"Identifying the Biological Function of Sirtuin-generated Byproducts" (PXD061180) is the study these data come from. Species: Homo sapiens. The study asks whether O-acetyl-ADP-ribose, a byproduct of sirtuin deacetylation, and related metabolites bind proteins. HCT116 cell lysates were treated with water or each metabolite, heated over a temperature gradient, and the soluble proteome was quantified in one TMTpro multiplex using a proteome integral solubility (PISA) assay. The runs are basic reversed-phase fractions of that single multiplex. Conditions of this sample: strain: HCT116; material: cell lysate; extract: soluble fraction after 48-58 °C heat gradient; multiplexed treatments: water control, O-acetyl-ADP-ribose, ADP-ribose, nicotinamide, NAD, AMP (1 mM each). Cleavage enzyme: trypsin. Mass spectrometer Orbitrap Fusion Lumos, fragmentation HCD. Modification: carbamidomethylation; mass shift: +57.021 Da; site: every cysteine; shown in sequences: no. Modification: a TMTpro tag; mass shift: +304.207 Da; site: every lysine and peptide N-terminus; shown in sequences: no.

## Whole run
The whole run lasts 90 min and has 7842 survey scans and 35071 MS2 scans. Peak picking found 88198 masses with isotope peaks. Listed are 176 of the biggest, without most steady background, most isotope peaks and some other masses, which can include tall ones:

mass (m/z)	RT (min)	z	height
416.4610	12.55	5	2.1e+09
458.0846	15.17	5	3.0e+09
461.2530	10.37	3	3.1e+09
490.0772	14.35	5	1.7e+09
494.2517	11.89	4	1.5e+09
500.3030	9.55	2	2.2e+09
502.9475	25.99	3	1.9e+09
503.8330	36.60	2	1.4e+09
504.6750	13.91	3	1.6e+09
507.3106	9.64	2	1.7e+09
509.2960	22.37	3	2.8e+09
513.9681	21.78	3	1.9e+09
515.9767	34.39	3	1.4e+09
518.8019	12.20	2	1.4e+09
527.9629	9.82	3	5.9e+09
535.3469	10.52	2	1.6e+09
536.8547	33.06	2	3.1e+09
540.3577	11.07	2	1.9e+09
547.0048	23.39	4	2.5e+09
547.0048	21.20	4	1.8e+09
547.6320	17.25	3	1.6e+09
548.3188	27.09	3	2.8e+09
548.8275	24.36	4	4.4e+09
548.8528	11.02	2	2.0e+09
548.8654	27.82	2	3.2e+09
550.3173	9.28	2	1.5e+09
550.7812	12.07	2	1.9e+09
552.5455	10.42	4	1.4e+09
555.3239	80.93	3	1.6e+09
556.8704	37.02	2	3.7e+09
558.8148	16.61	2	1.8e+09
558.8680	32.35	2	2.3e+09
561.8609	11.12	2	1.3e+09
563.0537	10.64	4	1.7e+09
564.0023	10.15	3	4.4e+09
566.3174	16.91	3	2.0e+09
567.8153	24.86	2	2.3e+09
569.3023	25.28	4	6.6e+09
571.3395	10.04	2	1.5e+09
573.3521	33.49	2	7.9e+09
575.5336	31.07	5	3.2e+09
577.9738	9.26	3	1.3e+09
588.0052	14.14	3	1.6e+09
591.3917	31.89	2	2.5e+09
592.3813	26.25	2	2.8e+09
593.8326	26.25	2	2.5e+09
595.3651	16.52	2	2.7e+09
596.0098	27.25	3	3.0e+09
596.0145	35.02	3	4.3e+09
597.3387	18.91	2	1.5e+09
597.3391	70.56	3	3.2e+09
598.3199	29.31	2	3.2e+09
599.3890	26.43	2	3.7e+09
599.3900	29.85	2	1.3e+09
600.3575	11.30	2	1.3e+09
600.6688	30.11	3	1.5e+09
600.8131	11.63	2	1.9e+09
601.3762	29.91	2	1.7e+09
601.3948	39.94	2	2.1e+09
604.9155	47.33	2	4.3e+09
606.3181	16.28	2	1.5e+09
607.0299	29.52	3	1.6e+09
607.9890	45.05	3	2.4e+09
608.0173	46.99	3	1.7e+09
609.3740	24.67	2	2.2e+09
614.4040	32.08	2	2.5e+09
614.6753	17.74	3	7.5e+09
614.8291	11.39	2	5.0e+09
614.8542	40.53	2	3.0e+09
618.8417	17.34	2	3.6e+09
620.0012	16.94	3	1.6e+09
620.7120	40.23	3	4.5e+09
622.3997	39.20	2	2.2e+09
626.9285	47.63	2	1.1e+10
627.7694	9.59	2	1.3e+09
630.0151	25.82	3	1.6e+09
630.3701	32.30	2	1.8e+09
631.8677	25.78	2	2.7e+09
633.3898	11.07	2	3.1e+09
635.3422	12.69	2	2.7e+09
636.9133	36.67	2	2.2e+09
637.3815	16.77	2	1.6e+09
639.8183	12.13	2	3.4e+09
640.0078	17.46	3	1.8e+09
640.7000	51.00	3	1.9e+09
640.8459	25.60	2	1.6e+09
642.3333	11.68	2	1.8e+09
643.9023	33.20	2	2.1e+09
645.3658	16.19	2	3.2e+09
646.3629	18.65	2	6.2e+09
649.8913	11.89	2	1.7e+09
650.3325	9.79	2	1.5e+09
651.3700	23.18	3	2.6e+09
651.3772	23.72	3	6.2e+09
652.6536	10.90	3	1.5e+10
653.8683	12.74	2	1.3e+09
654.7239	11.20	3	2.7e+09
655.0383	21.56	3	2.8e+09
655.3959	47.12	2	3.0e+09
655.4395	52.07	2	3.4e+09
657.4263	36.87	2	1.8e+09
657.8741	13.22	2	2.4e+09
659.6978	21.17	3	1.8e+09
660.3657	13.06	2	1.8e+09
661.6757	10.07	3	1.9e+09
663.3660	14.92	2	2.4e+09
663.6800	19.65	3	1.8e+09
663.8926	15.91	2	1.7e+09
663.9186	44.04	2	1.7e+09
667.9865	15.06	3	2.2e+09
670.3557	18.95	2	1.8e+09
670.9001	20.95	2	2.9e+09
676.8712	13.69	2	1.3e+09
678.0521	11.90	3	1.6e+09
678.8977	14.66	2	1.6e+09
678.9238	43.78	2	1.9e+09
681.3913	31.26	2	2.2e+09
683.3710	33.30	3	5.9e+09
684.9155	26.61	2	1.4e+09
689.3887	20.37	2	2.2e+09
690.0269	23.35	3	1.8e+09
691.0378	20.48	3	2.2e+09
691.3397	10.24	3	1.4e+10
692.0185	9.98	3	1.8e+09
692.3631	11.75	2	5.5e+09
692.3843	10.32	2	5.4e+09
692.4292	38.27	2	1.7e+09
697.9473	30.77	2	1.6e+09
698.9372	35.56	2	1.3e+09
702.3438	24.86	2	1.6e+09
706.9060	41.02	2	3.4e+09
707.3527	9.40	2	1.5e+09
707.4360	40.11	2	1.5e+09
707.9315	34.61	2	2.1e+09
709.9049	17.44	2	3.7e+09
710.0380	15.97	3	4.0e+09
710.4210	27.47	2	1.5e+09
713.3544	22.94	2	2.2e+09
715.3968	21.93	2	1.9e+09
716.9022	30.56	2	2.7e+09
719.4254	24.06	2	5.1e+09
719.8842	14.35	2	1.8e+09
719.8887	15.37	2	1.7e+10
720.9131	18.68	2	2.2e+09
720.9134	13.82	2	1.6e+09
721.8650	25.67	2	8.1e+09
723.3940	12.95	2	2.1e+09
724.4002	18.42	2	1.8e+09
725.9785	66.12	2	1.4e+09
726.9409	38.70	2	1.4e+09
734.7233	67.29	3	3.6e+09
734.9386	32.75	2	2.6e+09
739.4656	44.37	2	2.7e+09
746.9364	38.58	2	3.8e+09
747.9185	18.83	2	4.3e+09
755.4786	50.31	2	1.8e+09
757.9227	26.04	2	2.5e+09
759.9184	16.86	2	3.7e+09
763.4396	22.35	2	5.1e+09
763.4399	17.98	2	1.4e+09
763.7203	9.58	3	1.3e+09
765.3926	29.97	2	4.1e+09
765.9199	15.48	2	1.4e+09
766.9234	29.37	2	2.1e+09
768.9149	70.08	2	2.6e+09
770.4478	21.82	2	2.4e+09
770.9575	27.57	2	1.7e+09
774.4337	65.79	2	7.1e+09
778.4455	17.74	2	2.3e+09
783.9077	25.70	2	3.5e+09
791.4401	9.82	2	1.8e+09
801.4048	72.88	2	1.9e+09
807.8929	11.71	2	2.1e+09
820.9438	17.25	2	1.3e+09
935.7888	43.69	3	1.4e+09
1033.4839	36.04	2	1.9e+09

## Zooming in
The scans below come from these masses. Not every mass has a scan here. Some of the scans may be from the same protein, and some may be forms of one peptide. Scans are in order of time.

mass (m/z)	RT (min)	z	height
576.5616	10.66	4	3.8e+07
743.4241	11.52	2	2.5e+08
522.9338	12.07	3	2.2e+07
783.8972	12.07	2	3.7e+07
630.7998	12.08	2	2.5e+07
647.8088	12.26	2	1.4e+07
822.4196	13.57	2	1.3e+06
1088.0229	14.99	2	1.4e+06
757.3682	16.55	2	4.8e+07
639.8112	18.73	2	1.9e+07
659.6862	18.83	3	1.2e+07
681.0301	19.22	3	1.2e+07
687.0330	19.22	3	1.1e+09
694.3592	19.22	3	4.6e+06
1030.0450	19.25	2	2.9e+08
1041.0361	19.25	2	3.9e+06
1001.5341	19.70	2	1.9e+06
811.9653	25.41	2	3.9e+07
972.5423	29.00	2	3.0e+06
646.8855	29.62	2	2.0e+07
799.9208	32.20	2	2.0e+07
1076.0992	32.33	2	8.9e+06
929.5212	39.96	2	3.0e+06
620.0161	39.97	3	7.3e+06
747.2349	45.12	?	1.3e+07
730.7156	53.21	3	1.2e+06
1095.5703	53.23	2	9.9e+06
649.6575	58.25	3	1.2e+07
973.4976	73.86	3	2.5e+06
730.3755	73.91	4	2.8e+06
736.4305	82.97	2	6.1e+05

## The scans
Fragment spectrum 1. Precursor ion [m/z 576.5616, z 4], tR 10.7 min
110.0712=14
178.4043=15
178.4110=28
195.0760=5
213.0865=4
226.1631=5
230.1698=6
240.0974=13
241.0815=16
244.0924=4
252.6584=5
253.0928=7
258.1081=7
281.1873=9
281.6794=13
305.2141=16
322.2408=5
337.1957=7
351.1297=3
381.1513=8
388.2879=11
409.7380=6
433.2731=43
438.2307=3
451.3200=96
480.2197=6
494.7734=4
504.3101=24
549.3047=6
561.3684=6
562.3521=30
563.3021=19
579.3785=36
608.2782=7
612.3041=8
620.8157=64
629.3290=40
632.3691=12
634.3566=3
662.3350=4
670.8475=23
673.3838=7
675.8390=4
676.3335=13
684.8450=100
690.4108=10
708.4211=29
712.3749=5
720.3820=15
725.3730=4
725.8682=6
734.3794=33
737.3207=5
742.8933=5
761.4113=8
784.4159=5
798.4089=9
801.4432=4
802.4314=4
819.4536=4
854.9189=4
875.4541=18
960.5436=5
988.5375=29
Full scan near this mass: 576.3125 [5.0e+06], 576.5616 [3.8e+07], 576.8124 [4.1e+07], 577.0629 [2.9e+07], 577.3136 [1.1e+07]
Labelled peaks: 451.32: y1+; 226.16: y1++; 579.38: y2+; 708.42: y3+; 433.27: b1+; 504.31: b2+; 632.37: b3+; 761.41: b4+; 875.45: b5+; 988.54: b6+; 563.30: b7++; 620.82: b8++; 684.85: b9++; 734.38: b10++; 798.41: b11++; 561.37: y2-H2O+; 562.35: y2-NH3+; 281.68: y2-NH3++; 690.41: y3-H2O+; 819.45: y4-NH3+; 409.74: y4-H2O++; 612.30: b8-NH3++; 675.84: b9-H2O++; 676.33: b9-NH3++; 725.37: b10-H2O++; 725.87: b10-NH3++; 960.54: a6+; 240.10: int(QE-H2O); 244.09: int(EN); 253.09: int(HD); 258.11: int(QE); 381.15: int(HDQ); 480.22: int(NLHD); 110.07: imm. H; 305.21: whole tag
Top candidate: QAQENLHDQVQEQK, confident
Source protein: Early endosome antigen 1 (EEA1, Q15075)

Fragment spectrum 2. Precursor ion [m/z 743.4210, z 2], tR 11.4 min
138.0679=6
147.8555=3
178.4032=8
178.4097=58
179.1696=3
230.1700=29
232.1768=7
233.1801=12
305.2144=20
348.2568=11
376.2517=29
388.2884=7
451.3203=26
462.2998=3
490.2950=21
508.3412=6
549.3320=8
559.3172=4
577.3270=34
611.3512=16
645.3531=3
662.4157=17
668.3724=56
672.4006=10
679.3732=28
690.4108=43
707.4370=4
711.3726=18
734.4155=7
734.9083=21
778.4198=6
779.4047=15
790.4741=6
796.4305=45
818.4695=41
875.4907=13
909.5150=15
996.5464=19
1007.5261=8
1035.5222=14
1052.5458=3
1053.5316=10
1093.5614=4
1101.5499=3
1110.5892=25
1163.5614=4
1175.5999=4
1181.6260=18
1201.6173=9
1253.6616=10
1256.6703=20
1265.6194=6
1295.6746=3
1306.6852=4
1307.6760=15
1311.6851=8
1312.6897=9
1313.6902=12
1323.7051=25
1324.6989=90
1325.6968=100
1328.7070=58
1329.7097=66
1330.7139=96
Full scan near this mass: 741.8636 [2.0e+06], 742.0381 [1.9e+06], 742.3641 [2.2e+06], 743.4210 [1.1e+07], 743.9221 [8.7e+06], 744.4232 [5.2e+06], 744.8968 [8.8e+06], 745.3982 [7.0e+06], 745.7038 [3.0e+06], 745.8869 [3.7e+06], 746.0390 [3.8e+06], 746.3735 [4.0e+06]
Labelled peaks: 451.32: y1+; 611.35: y2+; 668.37: y3+; 796.43: y4+; 909.52: y5+; 996.55: y6+; 1110.59: y7+; 376.25: b1+; 490.30: b2+; 577.33: b3+; 690.41: b4+; 818.47: b5+; 875.49: b6+; 1035.52: b7+; 778.42: y4-H2O+; 779.40: y4-NH3+; 1093.56: y7-NH3+; 559.32: b3-H2O+; 672.40: b4-H2O+; 348.26: a1+; 462.30: a2+; 549.33: a3+; 662.42: a4+; 790.47: a5+; 1007.53: a7+; 734.42: precursor-H2O++; 734.91: precursor-NH3++; 305.21: whole tag
Top candidate: ANSIQGCK, confident
Source protein: Coiled-coil domain-containing protein 25 (CCDC25, Q86WR0)

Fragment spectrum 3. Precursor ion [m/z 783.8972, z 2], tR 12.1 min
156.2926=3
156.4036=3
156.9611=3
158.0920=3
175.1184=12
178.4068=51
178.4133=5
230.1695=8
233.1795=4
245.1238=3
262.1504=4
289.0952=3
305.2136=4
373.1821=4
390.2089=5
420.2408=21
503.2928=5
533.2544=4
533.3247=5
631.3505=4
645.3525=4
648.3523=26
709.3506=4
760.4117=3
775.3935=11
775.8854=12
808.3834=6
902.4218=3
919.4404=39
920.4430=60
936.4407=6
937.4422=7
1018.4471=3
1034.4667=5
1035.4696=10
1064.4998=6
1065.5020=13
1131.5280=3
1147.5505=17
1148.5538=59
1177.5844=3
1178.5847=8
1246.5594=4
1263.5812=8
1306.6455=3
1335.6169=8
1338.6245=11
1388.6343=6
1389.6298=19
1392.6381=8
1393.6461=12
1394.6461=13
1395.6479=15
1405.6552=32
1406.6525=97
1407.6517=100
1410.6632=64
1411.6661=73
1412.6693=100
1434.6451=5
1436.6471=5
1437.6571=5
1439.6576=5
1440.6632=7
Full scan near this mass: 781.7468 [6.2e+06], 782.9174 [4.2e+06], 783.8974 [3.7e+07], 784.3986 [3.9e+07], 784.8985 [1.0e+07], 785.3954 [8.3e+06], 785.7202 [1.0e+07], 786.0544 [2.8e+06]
Labelled peaks: 175.12: y1+; 262.15: y2+; 390.21: y3+; 503.29: y4+; 631.35: y5+; 919.44: y7+; 1034.47: y8+; 1147.55: y9+; 420.24: b1+; 533.32: b2+; 648.35: b3+; 808.38: b4+; 936.44: b5+; 1064.50: b6+; 1177.58: b7+; 158.09: y1-NH3+; 245.12: y2-NH3+; 373.18: y3-NH3+; 902.42: y7-NH3+; 305.21: whole tag
Top candidate: DLDCQQLQSR, confident
Source protein: Early endosome antigen 1 (EEA1, Q15075)

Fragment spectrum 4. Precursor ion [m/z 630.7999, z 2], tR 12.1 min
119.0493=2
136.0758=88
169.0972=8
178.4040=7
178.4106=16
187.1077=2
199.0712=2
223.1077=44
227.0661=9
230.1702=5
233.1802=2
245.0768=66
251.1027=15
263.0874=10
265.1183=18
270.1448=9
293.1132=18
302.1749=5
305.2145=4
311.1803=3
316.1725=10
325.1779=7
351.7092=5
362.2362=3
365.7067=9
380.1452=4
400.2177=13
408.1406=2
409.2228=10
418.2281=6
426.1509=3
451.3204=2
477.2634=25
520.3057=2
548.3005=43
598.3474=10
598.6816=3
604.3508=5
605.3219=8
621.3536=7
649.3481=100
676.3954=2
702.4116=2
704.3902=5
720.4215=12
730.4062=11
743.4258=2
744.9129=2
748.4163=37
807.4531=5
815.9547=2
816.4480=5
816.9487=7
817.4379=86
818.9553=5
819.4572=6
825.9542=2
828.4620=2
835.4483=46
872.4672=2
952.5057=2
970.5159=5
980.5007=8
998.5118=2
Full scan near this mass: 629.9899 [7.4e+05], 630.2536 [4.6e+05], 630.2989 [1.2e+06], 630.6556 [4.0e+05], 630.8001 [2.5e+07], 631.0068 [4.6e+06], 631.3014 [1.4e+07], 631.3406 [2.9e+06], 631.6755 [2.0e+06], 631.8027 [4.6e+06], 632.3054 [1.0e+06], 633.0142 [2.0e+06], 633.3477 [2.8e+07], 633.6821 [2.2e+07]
Labelled peaks: 263.09: y2+; 426.15: y3+; 362.24: b1+; 477.26: b2+; 548.30: b3+; 649.35: b4+; 748.42: b5+; 835.45: b6+; 998.51: b7+; 245.08: y2-H2O+; 408.14: y3-H2O+; 730.41: b5-H2O+; 817.44: b6-H2O+; 980.50: b7-H2O+; 520.31: a3+; 621.35: a4+; 720.42: a5+; 807.45: a6+; 970.52: a7+; 169.10: int(VS-H2O); 187.11: int(VS); 223.11: int(SY-CO); 251.10: int(SY); 265.12: int(YE-CO); 293.11: int(YE); 380.15: int(SYE); 136.08: imm. Y; 305.21: whole tag
Top candidate: GDATVSYED, confident
Source protein: RNA-binding protein EWS (EWSR1, Q01844)

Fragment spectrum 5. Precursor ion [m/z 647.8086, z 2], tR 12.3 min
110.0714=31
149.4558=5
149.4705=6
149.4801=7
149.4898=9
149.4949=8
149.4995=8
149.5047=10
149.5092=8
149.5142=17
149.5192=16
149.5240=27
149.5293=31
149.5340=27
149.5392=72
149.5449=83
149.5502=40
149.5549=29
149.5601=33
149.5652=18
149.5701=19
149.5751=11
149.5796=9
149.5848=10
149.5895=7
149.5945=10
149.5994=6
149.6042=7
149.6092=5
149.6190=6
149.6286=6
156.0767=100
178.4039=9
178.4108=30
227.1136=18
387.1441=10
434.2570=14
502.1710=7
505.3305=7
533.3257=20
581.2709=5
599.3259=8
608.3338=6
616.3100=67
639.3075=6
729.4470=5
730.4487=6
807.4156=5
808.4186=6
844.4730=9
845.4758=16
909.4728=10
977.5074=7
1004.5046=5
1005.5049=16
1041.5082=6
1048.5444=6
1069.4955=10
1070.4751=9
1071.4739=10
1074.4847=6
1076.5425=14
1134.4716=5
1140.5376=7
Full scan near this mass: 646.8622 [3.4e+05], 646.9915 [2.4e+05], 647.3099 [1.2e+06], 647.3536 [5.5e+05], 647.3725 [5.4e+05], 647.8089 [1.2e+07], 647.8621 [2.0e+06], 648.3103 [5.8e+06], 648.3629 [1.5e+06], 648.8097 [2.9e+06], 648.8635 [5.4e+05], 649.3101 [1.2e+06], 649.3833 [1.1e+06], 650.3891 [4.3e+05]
Labelled peaks: 156.08: y1+; 227.11: y2+; 387.14: y3+; 502.17: y4+; 434.26: b1+; 533.33: b2+; 729.45: b4-CH4SO+; 844.47: b5-CH4SO+; 1004.50: b6-CH4SO+; 505.33: a2+; 110.07: imm. H
Top candidate: EVLM[+15.9949]DCAH, confident
Source protein: Coiled-coil domain-containing protein 25 (CCDC25, Q86WR0)

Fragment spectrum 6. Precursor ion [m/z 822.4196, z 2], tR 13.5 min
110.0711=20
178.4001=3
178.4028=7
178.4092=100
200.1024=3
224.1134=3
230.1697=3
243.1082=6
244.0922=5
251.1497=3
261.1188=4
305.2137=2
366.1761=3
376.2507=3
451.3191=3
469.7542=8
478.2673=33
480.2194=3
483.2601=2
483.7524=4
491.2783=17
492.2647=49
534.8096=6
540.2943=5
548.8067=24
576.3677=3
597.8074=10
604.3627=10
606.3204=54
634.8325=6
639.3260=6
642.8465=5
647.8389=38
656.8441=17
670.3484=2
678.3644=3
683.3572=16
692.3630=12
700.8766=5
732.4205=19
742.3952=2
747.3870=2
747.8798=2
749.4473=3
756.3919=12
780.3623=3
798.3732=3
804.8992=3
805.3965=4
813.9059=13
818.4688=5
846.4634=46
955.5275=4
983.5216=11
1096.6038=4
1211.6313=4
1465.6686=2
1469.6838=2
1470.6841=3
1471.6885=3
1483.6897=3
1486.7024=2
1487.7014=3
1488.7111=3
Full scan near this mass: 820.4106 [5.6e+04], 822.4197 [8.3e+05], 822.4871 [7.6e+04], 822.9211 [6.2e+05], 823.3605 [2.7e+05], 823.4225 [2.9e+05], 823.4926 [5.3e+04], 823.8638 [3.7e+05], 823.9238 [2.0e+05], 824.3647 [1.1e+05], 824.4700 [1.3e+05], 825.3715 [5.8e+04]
Labelled peaks: 261.12: y2+; 798.37: y7+; 376.25: b1+; 491.28: b2+; 604.36: b3+; 732.42: b4+; 846.46: b5+; 983.52: b6+; 492.26: b6++; 1096.60: b7+; 548.81: b7++; 1211.63: b8+; 606.32: b8++; 656.84: b9++; 692.36: b10++; 756.39: b11++; 243.11: y2-H2O+; 244.09: y2-NH3+; 780.36: y7-H2O+; 483.26: b6-H2O++; 483.75: b6-NH3++; 540.29: b7-NH3++; 597.81: b8-NH3++; 647.84: b9-H2O++; 683.36: b10-H2O++; 747.39: b11-H2O++; 747.88: b11-NH3++; 576.37: a3+; 818.47: a5+; 955.53: a6+; 813.91: precursor-NH3++; 200.10: int(AQ); 251.15: int(HL); 366.18: int(HLD); 480.22: int(NHLD); 110.07: imm. H; 305.21: whole tag
Top candidate: ADLQNHLDTAQN, confident
Source protein: Early endosome antigen 1 (EEA1, Q15075)

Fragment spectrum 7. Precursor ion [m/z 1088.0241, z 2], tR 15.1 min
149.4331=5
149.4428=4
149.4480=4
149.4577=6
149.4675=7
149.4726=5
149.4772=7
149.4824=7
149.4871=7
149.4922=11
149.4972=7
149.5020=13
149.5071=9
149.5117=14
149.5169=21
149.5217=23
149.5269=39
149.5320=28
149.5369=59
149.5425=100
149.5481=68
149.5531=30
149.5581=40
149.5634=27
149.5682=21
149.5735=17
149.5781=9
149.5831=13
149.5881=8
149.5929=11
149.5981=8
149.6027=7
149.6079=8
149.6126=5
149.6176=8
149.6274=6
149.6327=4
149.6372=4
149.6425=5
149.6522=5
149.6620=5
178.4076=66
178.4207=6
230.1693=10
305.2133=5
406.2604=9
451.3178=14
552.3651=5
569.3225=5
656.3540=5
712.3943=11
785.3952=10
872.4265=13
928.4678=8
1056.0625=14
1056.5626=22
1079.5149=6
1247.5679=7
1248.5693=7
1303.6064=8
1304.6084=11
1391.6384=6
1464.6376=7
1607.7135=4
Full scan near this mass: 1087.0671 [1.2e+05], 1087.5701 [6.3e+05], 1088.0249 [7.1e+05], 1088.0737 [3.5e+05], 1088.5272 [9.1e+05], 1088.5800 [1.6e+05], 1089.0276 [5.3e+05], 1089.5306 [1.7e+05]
Labelled peaks: 451.32: y1+; 552.37: y2+; 712.39: y3+; 928.47: y5+; 1303.61: y8+; 406.26: b1+; 569.32: b2+; 656.35: b3+; 785.40: b4+; 872.43: b5+; 1247.57: b8+; 1079.51: precursor-NH3++; 305.21: whole tag; 1248.57: b8+ isotope; 1304.61: y8+ isotope
Top candidate: TYSESPYDTDCTK, probable
Source protein: Coiled-coil domain-containing protein 186 (CCDC186, Q7Z3E2)

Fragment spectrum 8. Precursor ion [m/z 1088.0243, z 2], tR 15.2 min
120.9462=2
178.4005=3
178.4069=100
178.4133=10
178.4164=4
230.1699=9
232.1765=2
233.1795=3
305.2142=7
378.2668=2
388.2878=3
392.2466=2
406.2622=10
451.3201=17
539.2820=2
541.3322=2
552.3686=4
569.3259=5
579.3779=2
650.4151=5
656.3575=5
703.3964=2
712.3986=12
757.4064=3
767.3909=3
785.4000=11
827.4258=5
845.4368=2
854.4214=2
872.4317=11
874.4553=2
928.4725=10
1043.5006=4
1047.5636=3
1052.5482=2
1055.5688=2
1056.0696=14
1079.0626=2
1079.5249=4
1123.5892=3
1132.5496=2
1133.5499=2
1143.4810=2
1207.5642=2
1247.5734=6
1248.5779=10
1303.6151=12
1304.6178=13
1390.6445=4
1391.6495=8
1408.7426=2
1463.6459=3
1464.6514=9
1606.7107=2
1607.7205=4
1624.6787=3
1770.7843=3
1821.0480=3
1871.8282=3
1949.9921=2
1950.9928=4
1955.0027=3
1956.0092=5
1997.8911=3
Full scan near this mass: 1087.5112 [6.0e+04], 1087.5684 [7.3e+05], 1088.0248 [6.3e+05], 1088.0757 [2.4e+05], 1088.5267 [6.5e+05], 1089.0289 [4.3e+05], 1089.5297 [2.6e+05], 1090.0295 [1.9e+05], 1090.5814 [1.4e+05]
Same precursor as scan 7 and at about the same time. Recurring here: that scan's b4+, b5+, b8+, y1+, y2+, y3+, y5+ and y8+.
Labelled peaks: 451.32: y1+; 552.37: y2+; 712.40: y3+; 827.43: y4+; 928.47: y5+; 1043.50: y6+; 1303.62: y8+; 1390.64: y9+; 1606.71: y11+; 406.26: b1+; 569.33: b2+; 656.36: b3+; 785.40: b4+; 872.43: b5+; 1132.55: b7+; 1247.57: b8+; 1463.65: b10+; 767.39: b4-H2O+; 854.42: b5-H2O+; 378.27: a1+; 541.33: a2+; 757.41: a4+; 305.21: whole tag; 1133.55: b7+ isotope; 1304.62: y8+ isotope; 1607.72: y11+ isotope
Top candidate: TYSESPYDTDCTK, confident
Source protein: Coiled-coil domain-containing protein 186 (CCDC186, Q7Z3E2)

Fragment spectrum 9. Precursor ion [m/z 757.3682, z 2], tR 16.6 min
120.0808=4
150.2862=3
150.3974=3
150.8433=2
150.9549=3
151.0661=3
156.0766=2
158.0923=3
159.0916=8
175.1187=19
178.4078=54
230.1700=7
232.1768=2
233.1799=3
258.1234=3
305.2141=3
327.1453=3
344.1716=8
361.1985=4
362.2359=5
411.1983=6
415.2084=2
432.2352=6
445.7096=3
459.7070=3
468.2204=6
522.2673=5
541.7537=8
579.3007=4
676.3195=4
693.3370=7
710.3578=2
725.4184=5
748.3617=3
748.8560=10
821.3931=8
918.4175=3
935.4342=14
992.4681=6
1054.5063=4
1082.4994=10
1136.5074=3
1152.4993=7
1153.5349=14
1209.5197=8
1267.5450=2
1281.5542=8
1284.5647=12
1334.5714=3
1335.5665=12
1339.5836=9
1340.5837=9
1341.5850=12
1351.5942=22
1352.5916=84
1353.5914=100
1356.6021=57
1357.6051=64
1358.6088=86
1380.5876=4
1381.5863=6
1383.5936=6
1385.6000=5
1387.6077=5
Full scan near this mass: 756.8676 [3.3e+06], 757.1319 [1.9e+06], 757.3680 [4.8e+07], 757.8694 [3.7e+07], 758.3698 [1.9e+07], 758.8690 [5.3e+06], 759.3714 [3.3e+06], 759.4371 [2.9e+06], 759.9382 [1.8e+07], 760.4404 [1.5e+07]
Labelled peaks: 175.12: y1+; 361.20: y2+; 432.24: y3+; 579.30: y4+; 992.47: y8+; 1152.50: y9+; 362.24: b1+; 522.27: b2+; 693.34: b4+; 821.39: b5+; 935.43: b6+; 1082.50: b7+; 1153.53: b8+; 158.09: y1-NH3+; 344.17: y2-NH3+; 415.21: y3-NH3+; 676.32: y5-NH3+; 1136.51: b8-NH3+; 1054.51: a7+; 748.36: precursor-H2O++; 748.86: precursor-NH3++; 120.08: imm. F; 159.09: imm. W; 305.21: whole tag
Top candidate: GCGNQNFAWR, confident
Source protein: RNA-binding protein EWS (EWSR1, Q01844)

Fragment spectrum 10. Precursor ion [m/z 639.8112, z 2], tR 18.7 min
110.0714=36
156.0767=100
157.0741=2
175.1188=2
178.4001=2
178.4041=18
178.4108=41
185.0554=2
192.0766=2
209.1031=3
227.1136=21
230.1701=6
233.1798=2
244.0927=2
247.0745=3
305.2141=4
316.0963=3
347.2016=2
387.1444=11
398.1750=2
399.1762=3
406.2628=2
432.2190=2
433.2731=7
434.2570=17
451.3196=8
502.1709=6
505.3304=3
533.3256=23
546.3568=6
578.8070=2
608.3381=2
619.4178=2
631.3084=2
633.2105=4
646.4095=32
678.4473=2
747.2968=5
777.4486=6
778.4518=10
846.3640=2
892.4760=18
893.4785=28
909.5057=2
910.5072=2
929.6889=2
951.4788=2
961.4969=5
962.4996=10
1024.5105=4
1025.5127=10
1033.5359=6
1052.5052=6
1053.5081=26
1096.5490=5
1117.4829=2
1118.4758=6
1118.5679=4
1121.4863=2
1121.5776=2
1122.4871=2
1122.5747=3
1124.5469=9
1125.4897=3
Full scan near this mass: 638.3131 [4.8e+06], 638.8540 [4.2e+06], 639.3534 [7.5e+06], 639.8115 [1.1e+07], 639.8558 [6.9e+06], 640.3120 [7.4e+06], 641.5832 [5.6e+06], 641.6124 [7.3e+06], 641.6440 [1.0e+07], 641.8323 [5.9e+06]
Against scan 5, this peptide measures about 15.99 Da lighter. Recurring here: that scan's b1+, b2+, y1+, y2+, y3+ and y4+.
Labelled peaks: 156.08: y1+; 227.11: y2+; 387.14: y3+; 502.17: y4+; 633.21: y5+; 434.26: b1+; 533.33: b2+; 646.41: b3+; 777.45: b4+; 892.48: b5+; 1052.51: b6+; 209.10: y2-H2O+; 406.26: a1+; 505.33: a2+; 1024.51: a6+; 247.07: int(MD); 110.07: imm. H; 305.21: whole tag
Top candidate: EVLMDCAH, confident
Source protein: Coiled-coil domain-containing protein 25 (CCDC25, Q86WR0)

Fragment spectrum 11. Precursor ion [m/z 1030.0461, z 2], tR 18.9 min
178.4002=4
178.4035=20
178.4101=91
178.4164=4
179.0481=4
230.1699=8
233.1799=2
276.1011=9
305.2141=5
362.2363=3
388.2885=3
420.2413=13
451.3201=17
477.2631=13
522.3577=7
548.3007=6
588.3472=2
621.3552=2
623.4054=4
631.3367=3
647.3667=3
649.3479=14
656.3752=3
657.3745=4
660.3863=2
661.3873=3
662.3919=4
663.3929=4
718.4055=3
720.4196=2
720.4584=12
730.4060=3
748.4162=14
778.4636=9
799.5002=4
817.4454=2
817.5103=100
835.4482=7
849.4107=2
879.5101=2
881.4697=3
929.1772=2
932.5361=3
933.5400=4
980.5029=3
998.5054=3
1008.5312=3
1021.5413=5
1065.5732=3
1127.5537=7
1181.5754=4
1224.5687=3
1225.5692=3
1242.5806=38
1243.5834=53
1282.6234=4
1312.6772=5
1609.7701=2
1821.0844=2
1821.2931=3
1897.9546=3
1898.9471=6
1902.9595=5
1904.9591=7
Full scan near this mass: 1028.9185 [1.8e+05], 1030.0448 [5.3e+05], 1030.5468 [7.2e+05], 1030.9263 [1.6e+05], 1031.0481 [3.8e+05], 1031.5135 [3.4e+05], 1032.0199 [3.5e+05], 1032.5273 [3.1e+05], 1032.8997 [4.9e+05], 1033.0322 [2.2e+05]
Compared with scan 4, this peptide measures about 798.49 Da heavier. Recurring here: scan 4's b1+, b2+, b3+, b4+, b5+, b6+ and b7+.
Labelled peaks: 451.32: y1+; 522.36: y2+; 623.41: y3+; 720.46: y4+; 817.51: y5+; 932.54: y6+; 362.24: b1+; 477.26: b2+; 548.30: b3+; 649.35: b4+; 748.42: b5+; 835.45: b6+; 998.51: b7+; 1127.55: b8+; 1242.58: b9+; 799.50: y5-H2O+; 631.34: b4-H2O+; 730.41: b5-H2O+; 817.45: b6-H2O+; 980.50: b7-H2O+; 1224.57: b9-H2O+; 621.36: a4+; 720.42: a5+; 1021.54: precursor-NH3++; 305.21: whole tag; 933.54: y6+ isotope; 1225.57: b9-H2O+ isotope; 1243.58: b9+ isotope
Top candidate: GDATVSYEDPPTAK, confident
Source protein: RNA-binding protein EWS (EWSR1, Q01844)

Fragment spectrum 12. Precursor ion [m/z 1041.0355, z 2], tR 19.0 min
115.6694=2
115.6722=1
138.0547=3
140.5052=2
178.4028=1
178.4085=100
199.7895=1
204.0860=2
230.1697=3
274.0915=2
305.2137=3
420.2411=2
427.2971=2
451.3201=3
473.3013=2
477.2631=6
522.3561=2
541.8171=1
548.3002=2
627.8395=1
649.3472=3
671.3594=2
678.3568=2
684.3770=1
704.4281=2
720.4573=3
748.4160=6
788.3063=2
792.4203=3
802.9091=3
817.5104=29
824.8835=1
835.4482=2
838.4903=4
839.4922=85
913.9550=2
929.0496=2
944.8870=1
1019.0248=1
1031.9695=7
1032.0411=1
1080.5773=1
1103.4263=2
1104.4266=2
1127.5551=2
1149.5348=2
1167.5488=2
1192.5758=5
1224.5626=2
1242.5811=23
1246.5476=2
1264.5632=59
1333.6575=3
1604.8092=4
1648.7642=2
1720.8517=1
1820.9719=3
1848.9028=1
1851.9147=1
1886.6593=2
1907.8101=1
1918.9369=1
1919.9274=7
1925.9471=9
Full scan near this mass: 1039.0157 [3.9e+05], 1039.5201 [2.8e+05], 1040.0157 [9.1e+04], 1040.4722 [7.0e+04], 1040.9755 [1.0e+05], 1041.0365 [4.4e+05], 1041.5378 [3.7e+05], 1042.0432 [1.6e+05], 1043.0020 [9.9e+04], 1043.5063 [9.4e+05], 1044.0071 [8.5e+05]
Against scan 11, the neutral mass is about 21.98 Da heavier. Shared peaks include scan 11's b3+, b4+, b5+, b6+, y1+, y2+, y4+ and y5+. Shifted by that mass: scan 11's b8+ to 1149.53, b9+ to 1264.56.
Labelled peaks: 451.32: y1+; 522.36: y2+; 720.46: y4+; 817.51: y5+; 1333.66: y9+; 1604.81: y12+; 802.91: y12++; 477.26: b2+; 548.30: b3+; 649.35: b4+; 748.42: b5+; 835.45: b6+; 1149.53: b8+; 1264.56: b9+; 1246.55: b9-H2O+; 1032.04: precursor-H2O++; 305.21: whole tag
Top candidate: GDATVSYEDPPTAK, carrying a sodium ion in place of a proton (+21.982 Da) at an undetermined site, probable
Source protein: RNA-binding protein EWS (EWSR1, Q01844)

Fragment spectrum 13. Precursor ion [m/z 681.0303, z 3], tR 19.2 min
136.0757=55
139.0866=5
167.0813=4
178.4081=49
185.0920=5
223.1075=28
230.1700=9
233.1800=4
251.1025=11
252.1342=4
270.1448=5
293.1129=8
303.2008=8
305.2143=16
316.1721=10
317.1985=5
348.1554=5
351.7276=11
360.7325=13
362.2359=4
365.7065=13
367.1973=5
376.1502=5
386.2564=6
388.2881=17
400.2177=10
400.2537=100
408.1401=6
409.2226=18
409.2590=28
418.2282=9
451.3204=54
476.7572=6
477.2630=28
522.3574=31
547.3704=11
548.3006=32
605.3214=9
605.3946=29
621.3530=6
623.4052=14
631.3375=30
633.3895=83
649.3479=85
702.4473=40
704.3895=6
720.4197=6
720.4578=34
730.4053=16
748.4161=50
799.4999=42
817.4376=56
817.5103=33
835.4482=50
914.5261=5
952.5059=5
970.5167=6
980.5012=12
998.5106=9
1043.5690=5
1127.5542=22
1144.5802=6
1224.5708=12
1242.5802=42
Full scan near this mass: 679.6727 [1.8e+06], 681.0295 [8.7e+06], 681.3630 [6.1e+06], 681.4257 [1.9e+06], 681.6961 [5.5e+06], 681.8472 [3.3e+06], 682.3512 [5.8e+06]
Labelled peaks: nothing assigned
Top candidate: no peptide assigned

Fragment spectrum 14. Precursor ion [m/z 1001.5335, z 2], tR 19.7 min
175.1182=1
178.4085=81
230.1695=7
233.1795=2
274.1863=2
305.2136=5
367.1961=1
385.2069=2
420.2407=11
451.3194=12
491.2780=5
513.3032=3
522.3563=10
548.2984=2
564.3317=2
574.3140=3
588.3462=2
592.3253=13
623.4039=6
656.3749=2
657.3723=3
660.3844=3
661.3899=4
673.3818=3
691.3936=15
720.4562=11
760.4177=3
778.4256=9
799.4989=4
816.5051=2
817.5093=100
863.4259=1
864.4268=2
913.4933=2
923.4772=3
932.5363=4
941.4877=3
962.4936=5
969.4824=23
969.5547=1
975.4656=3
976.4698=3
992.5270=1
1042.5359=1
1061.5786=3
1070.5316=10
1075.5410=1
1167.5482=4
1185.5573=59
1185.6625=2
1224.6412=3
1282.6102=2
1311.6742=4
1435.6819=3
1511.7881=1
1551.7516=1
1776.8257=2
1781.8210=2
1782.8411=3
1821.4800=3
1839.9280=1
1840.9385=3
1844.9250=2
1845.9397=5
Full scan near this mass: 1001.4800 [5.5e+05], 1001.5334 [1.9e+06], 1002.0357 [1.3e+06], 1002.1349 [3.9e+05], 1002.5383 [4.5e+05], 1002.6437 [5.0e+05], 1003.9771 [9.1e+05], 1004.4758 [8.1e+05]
Relative to scan 11, this peptide measures about 57.03 Da lighter. Recurring here: that scan's y1+, y2+, y3+, y4+, y5+ and y6+. Moved by the same mass: scan 11's b2+ to 420.24 (b1+ here), b3+ to 491.28 (b2+ here), b4+ to 592.33 (b3+ here), b5+ to 691.39 (b4+ here), b6+ to 778.43 (b5+ here).
Labelled peaks: 451.32: y1+; 522.36: y2+; 623.40: y3+; 720.46: y4+; 817.51: y5+; 932.54: y6+; 1061.58: y7+; 1224.64: y8+; 1311.67: y9+; 1511.79: y11+; 420.24: b1+; 491.28: b2+; 592.33: b3+; 691.39: b4+; 778.43: b5+; 941.49: b6+; 1070.53: b7+; 1185.56: b8+; 1282.61: b9+; 1551.75: b12+; 799.50: y5-H2O+; 574.31: b3-H2O+; 673.38: b4-H2O+; 760.42: b5-H2O+; 923.48: b6-H2O+; 1167.55: b8-H2O+; 564.33: a3+; 913.49: a6+; 1042.54: a7+; 992.53: precursor-H2O++; 367.20: int(PPTA); 305.21: whole tag
Top candidate: DATVSYEDPPTAK, confident
Source protein: RNA-binding protein EWS (EWSR1, Q01844)

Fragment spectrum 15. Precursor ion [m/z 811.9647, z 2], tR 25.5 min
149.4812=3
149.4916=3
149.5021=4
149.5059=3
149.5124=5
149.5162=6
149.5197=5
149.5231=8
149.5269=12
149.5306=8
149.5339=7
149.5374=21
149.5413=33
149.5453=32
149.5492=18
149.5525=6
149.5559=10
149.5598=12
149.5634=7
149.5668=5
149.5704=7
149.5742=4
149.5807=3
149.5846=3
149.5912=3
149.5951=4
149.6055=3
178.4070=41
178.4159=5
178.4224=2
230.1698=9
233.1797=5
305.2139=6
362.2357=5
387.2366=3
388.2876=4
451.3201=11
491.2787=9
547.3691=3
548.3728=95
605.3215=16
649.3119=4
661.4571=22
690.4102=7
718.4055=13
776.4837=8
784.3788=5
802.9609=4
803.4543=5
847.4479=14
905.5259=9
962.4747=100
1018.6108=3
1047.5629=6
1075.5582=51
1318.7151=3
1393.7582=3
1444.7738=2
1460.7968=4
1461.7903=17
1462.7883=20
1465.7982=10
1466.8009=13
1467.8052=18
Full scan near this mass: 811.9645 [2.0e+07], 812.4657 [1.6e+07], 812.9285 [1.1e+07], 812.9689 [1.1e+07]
Labelled peaks: 451.32: y1+; 548.37: y2+; 661.46: y3+; 776.48: y4+; 905.53: y5+; 1018.61: y6+; 362.24: b1+; 491.28: b2+; 605.32: b3+; 718.41: b4+; 847.45: b5+; 962.47: b6+; 1075.56: b7+; 690.41: a4+; 1047.56: a7+; 802.96: precursor-H2O++; 803.45: precursor-NH3++; 305.21: whole tag
Top candidate: GENIEDIPK, confident
Source protein: Coiled-coil domain-containing protein 25 (CCDC25, Q86WR0)

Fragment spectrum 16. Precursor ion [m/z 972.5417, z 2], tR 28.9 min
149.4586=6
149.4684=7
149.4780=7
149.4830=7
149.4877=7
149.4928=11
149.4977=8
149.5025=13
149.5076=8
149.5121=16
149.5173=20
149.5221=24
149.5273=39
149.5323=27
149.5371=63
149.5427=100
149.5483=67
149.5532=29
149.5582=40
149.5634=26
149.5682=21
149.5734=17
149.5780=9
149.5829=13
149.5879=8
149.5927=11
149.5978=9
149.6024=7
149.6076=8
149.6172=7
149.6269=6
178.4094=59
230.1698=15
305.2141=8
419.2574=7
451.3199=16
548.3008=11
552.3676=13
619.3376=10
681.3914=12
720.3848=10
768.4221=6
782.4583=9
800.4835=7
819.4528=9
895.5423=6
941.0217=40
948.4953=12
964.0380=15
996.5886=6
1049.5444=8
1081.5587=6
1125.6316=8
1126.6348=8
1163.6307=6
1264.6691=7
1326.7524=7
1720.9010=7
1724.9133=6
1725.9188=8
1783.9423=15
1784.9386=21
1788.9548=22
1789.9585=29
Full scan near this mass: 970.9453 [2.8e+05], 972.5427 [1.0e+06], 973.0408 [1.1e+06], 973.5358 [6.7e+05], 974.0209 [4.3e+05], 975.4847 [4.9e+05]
Labelled peaks: 451.32: y1+; 552.37: y2+; 782.46: y4+; 895.54: y5+; 996.59: y6+; 1125.63: y7+; 419.26: b1+; 548.30: b2+; 619.34: b3+; 720.38: b4+; 819.45: b5+; 948.50: b6+; 1049.54: b7+; 964.04: precursor-NH3++; 305.21: whole tag; 1126.63: y7+ isotope
Top candidate: NEATVETLTETK, probable
Source protein: ATP-dependent RNA helicase DDX24 (DDX24, Q9GZR7)

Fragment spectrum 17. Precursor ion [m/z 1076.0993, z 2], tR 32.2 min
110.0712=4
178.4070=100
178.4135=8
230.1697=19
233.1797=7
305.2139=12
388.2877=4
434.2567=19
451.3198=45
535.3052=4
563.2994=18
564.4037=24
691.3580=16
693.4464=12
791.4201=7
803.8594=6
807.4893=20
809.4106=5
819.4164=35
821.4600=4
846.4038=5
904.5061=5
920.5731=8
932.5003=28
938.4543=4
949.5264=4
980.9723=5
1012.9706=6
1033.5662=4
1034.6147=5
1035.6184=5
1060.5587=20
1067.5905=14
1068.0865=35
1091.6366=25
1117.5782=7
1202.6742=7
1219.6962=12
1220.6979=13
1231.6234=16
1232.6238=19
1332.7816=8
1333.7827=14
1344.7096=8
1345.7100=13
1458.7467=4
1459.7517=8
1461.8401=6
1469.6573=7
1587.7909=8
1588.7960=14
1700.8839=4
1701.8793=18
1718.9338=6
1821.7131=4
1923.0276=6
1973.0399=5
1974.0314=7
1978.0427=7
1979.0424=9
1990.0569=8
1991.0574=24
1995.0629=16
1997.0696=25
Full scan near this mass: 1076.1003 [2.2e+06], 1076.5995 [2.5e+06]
Labelled peaks: 451.32: y1+; 564.40: y2+; 693.45: y3+; 807.49: y4+; 920.57: y5+; 1034.61: y6+; 1091.64: y7+; 1219.70: y8+; 1332.78: y9+; 434.26: b1+; 563.30: b2+; 691.36: b3+; 819.42: b4+; 932.50: b5+; 1060.56: b6+; 1117.58: b7+; 1231.62: b8+; 1344.71: b9+; 1458.75: b10+; 1587.79: b11+; 1700.88: b12+; 1202.67: y8-NH3+; 535.31: a2+; 791.42: a4+; 904.51: a5+; 1067.59: precursor-NH3++; 305.21: whole tag; 1035.62: y6+ isotope; 1220.70: y8+ isotope; 1232.62: b8+ isotope; 1345.71: b9+ isotope; 1588.80: b11+ isotope
Top candidate: EEQQLQGNINELK, confident
Source protein: Early endosome antigen 1 (EEA1, Q15075)

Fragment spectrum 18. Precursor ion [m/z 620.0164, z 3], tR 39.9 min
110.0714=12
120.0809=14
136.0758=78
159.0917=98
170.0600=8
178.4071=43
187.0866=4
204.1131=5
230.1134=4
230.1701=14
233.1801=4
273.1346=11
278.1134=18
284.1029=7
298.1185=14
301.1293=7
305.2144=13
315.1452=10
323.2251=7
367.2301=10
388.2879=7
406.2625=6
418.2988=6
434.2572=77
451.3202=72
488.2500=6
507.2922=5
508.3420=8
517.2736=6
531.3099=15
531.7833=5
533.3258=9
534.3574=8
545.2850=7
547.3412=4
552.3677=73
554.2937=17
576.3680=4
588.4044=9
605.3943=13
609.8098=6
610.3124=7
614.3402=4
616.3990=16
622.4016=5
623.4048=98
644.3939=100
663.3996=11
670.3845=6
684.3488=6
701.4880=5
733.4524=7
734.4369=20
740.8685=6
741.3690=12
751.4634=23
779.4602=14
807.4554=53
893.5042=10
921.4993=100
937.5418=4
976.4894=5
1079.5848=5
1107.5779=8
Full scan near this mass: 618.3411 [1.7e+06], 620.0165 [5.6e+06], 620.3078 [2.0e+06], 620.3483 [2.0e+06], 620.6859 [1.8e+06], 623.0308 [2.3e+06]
Labelled peaks: 451.32: y1+; 552.37: y2+; 623.40: y3+; 751.46: y4+; 937.54: y5+; 434.26: b1+; 531.31: b2+; 644.39: b3+; 807.46: b4+; 921.50: b5+; 1107.58: b6+; 534.36: y2-H2O+; 605.39: y3-H2O+; 733.45: y4-H2O+; 734.44: y4-NH3+; 367.23: y4-H2O++; 406.26: a1+; 616.40: a3+; 779.46: a4+; 893.50: a5+; 1079.58: a6+; 614.34: precursor-NH3+++; 273.13: int(NW-CO); 278.11: int(YN); 301.13: int(NW); 315.15: int(WQ); 488.25: int(PLYN); 136.08: imm. Y; 159.09: imm. W; 305.21: whole tag
Top candidate: EPLYNWQATK, confident
Source protein: BTB/POZ domain-containing protein 1 (BTBD1, Q9H0C5)

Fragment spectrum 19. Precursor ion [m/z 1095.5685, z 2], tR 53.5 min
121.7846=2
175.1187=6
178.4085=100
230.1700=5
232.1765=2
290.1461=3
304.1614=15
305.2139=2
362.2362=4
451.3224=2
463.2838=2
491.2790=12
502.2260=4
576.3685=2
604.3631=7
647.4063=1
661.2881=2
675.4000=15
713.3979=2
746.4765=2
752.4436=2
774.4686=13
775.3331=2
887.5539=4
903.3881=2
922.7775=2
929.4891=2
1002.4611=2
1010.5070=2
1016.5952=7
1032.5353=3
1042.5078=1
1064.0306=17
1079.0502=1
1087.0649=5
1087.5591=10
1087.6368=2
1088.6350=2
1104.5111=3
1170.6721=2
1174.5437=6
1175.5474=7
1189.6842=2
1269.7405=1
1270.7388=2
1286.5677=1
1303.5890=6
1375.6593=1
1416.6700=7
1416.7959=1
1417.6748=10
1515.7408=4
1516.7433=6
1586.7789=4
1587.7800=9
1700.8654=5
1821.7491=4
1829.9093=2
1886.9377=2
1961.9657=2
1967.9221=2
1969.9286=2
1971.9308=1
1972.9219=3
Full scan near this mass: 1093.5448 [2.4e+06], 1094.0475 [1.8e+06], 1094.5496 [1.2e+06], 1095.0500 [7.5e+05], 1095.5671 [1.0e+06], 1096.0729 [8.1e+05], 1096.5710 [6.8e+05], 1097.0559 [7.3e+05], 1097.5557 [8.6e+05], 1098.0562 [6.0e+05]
Labelled peaks: 175.12: y1+; 304.16: y2+; 661.29: y5+; 775.33: y6+; 903.39: y7+; 1002.46: y8+; 1174.54: y10+; 1303.59: y11+; 1416.67: y12+; 1515.74: y13+; 1586.78: y14+; 362.24: b1+; 491.28: b2+; 604.36: b3+; 675.40: b4+; 774.47: b5+; 887.55: b6+; 1016.60: b7+; 1087.64: b8+; 1286.57: y11-NH3+; 1170.67: b9-H2O+; 1269.74: b10-H2O+; 463.28: a2+; 576.37: a3+; 647.41: a4+; 746.48: a5+; 1087.06: precursor-NH3++; 305.21: whole tag; 1087.56: precursor-NH3++ isotope; 1088.64: b8+ isotope; 1175.55: y10+ isotope; 1270.74: b10-H2O+ isotope; 1417.67: y12+ isotope; 1516.74: y13+ isotope
Top candidate: GEIAVLEATVQNNQDER, confident
Source protein: Early endosome antigen 1 (EEA1, Q15075)

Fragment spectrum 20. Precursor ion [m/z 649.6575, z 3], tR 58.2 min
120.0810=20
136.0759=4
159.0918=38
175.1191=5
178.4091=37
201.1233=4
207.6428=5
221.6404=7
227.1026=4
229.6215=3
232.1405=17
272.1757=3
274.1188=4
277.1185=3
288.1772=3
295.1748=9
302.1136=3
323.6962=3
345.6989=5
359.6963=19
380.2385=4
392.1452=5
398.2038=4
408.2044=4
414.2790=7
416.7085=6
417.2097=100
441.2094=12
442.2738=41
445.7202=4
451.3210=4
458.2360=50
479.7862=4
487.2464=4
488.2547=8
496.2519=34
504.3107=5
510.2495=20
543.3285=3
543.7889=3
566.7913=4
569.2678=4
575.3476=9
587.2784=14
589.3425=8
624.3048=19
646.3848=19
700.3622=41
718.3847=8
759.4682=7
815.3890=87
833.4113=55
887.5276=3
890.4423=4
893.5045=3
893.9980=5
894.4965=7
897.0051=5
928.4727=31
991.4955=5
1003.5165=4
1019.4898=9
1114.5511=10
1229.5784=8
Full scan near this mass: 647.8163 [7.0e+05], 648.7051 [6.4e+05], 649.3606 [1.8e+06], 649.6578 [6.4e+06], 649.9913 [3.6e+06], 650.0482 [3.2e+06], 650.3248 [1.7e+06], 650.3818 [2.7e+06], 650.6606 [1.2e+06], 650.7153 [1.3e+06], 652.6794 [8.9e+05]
Labelled peaks: 175.12: y1+; 232.14: y2+; 458.24: y4+; 229.62: y4++; 587.28: y5+; 700.36: y6+; 815.39: y7+; 928.47: y8+; 1114.55: y9+; 1229.58: y10+; 442.27: b1+; 221.64: b1++; 589.34: b2+; 295.17: b2++; 718.38: b3+; 359.70: b3++; 833.41: b4+; 417.21: b4++; 1019.49: b5+; 510.25: b5++; 566.79: b6++; 624.30: b7++; 441.21: y4-NH3+; 569.27: y5-H2O+; 414.28: a1+; 991.50: a5+; 227.10: int(EP); 274.12: int(DW-CO); 277.12: int(FE); 302.11: int(DW); 392.15: int(FED); 120.08: imm. F; 159.09: imm. W
Top candidate: HFEDWIDLEPEGR, confident
Source protein: Protein kinase C epsilon type (PRKCE, Q02156)

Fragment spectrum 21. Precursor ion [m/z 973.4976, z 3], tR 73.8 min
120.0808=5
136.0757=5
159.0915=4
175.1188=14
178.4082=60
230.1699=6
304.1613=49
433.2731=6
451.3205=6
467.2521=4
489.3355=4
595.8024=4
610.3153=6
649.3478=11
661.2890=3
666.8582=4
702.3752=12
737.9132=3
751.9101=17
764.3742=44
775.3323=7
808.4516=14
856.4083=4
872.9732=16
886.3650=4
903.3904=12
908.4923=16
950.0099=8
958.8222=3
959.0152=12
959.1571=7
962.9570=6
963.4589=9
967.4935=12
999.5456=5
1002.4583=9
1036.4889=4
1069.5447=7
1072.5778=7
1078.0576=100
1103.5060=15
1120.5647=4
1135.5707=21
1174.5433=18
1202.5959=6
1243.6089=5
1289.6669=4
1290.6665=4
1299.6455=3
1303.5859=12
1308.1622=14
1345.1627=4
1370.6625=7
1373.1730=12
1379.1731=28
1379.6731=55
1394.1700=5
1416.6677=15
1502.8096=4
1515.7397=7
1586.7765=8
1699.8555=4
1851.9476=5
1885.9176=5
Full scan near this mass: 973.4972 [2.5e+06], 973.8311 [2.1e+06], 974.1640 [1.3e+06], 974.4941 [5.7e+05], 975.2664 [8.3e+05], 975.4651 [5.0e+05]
Against scan 19, this peptide measures about 728.35 Da heavier. Shared peaks include scan 19's y6+, y7+, y8+, y10+, y11+, y12+, y13+ and y14+. Moved by the same mass: scan 19's b5+ to 1502.81 (b11+ here).
Labelled peaks: 175.12: y1+; 304.16: y2+; 661.29: y5+; 775.33: y6+; 903.39: y7+; 1002.46: y8+; 1103.51: y9+; 1174.54: y10+; 1303.59: y11+; 1416.67: y12+; 1515.74: y13+; 1586.78: y14+; 1699.86: y15+; 1885.92: y17+; 1078.06: y19++; 1135.57: y20++; 1243.61: y22++; 433.27: b1+; 649.35: b3+; 764.37: b4+; 610.32: b8++; 666.86: b9++; 702.38: b10++; 1502.81: b11+; 751.91: b11++; 808.45: b12++; 872.97: b13++; 908.49: b14++; 959.02: b15++; 1072.58: b17++; 1308.16: b21++; 886.37: y7-NH3+; 1069.54: y19-NH3++; 1202.60: b8-NH3+; 950.01: b15-H2O++; 999.55: b16-H2O++; 1299.65: b21-NH3++; 967.49: precursor-H2O+++
Top candidate: QTDDLRGEIAVLEATVQNNQDER, confident
Source protein: Early endosome antigen 1 (EEA1, Q15075)

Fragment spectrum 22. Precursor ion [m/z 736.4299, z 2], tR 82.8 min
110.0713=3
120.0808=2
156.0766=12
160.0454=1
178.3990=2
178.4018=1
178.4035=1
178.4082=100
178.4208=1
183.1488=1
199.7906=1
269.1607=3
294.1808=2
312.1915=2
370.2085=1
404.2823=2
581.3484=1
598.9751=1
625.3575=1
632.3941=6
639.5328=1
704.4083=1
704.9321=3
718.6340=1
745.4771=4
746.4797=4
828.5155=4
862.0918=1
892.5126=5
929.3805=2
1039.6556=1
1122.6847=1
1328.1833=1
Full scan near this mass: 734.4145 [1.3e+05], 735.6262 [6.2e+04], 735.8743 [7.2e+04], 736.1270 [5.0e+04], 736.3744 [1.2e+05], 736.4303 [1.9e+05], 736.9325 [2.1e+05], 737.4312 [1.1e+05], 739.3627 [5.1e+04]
Labelled peaks: 156.08: y1+; 269.16: y2+; 370.21: y3+; 404.28: b1+; 632.39: b3+; 745.48: b4+; 892.51: b5+; 828.52: b5-CH4SO+; 294.18: int(PLT-H2O); 312.19: int(PLT); 110.07: imm. H
Top candidate: VLDIM[+15.9949]PLTLH, confident
Source protein: ATP-dependent RNA helicase DDX24 (DDX24, Q9GZR7)

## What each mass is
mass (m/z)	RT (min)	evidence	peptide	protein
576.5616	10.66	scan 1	QAQENLHDQVQEQK	EEA1
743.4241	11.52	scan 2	ANSIQGCK	CCDC25
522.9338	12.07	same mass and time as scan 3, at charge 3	DLDCQQLQSR	EEA1
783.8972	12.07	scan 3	DLDCQQLQSR	EEA1
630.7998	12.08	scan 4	GDATVSYED	EWSR1
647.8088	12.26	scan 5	EVLM[+15.9949]DCAH	CCDC25
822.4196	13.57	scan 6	ADLQNHLDTAQN	EEA1
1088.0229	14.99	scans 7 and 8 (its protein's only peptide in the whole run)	TYSESPYDTDCTK	CCDC186 (rests on one peptide)
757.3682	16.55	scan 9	GCGNQNFAWR	EWSR1
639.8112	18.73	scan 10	EVLMDCAH	CCDC25
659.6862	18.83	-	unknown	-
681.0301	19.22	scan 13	unknown	-
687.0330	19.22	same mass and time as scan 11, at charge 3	GDATVSYEDPPTAK	EWSR1
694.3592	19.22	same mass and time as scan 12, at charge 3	GDATVSYEDPPTAK, carrying a sodium ion in place of a proton (+21.982 Da) at an undetermined site	EWSR1
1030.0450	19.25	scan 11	GDATVSYEDPPTAK	EWSR1
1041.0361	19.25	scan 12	GDATVSYEDPPTAK and a sodium ion in place of a proton (+21.982 Da), position not fixed by the fragments	EWSR1
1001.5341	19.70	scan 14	DATVSYEDPPTAK	EWSR1
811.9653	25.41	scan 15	GENIEDIPK	CCDC25
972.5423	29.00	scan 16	NEATVETLTETK	DDX24
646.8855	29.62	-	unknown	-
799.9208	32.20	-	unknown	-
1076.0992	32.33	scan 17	EEQQLQGNINELK	EEA1
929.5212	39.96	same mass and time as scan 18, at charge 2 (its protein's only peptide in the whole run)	EPLYNWQATK	BTBD1 (rests on one peptide)
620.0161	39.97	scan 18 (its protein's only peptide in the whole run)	EPLYNWQATK	BTBD1 (rests on one peptide)
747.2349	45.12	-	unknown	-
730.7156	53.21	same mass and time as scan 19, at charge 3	GEIAVLEATVQNNQDER	EEA1
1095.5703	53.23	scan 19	GEIAVLEATVQNNQDER	EEA1
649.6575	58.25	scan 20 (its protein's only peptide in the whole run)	HFEDWIDLEPEGR	PRKCE (rests on one peptide)
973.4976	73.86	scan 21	QTDDLRGEIAVLEATVQNNQDER	EEA1
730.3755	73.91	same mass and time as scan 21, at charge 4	QTDDLRGEIAVLEATVQNNQDER	EEA1
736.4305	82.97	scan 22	VLDIM[+15.9949]PLTLH	DDX24

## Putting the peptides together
- Scans 1, 3, 6, 17, 19 and 21: 6 peptides of Early endosome antigen 1 (EEA1, Q15075). These scans cover residues 343-352, 593-606, 663-674, 953-965 and 1270-1292 of its 1411 residues.
- Scans 2, 5, 10 and 15: 3 peptides of Coiled-coil domain-containing protein 25 (CCDC25, Q86WR0). These scans cover residues 57-73 and 77-84 of its 208 residues.
- Scans 4, 9, 11, 12 and 14: 4 peptides of RNA-binding protein EWS (EWSR1, Q01844). These scans cover residues 411-424 and 528-537 of its 656 residues.
- Scans 16 and 22: 2 peptides of ATP-dependent RNA helicase DDX24 (DDX24, Q9GZR7). These scans cover residues 556-567 and 609-618 of its 859 residues.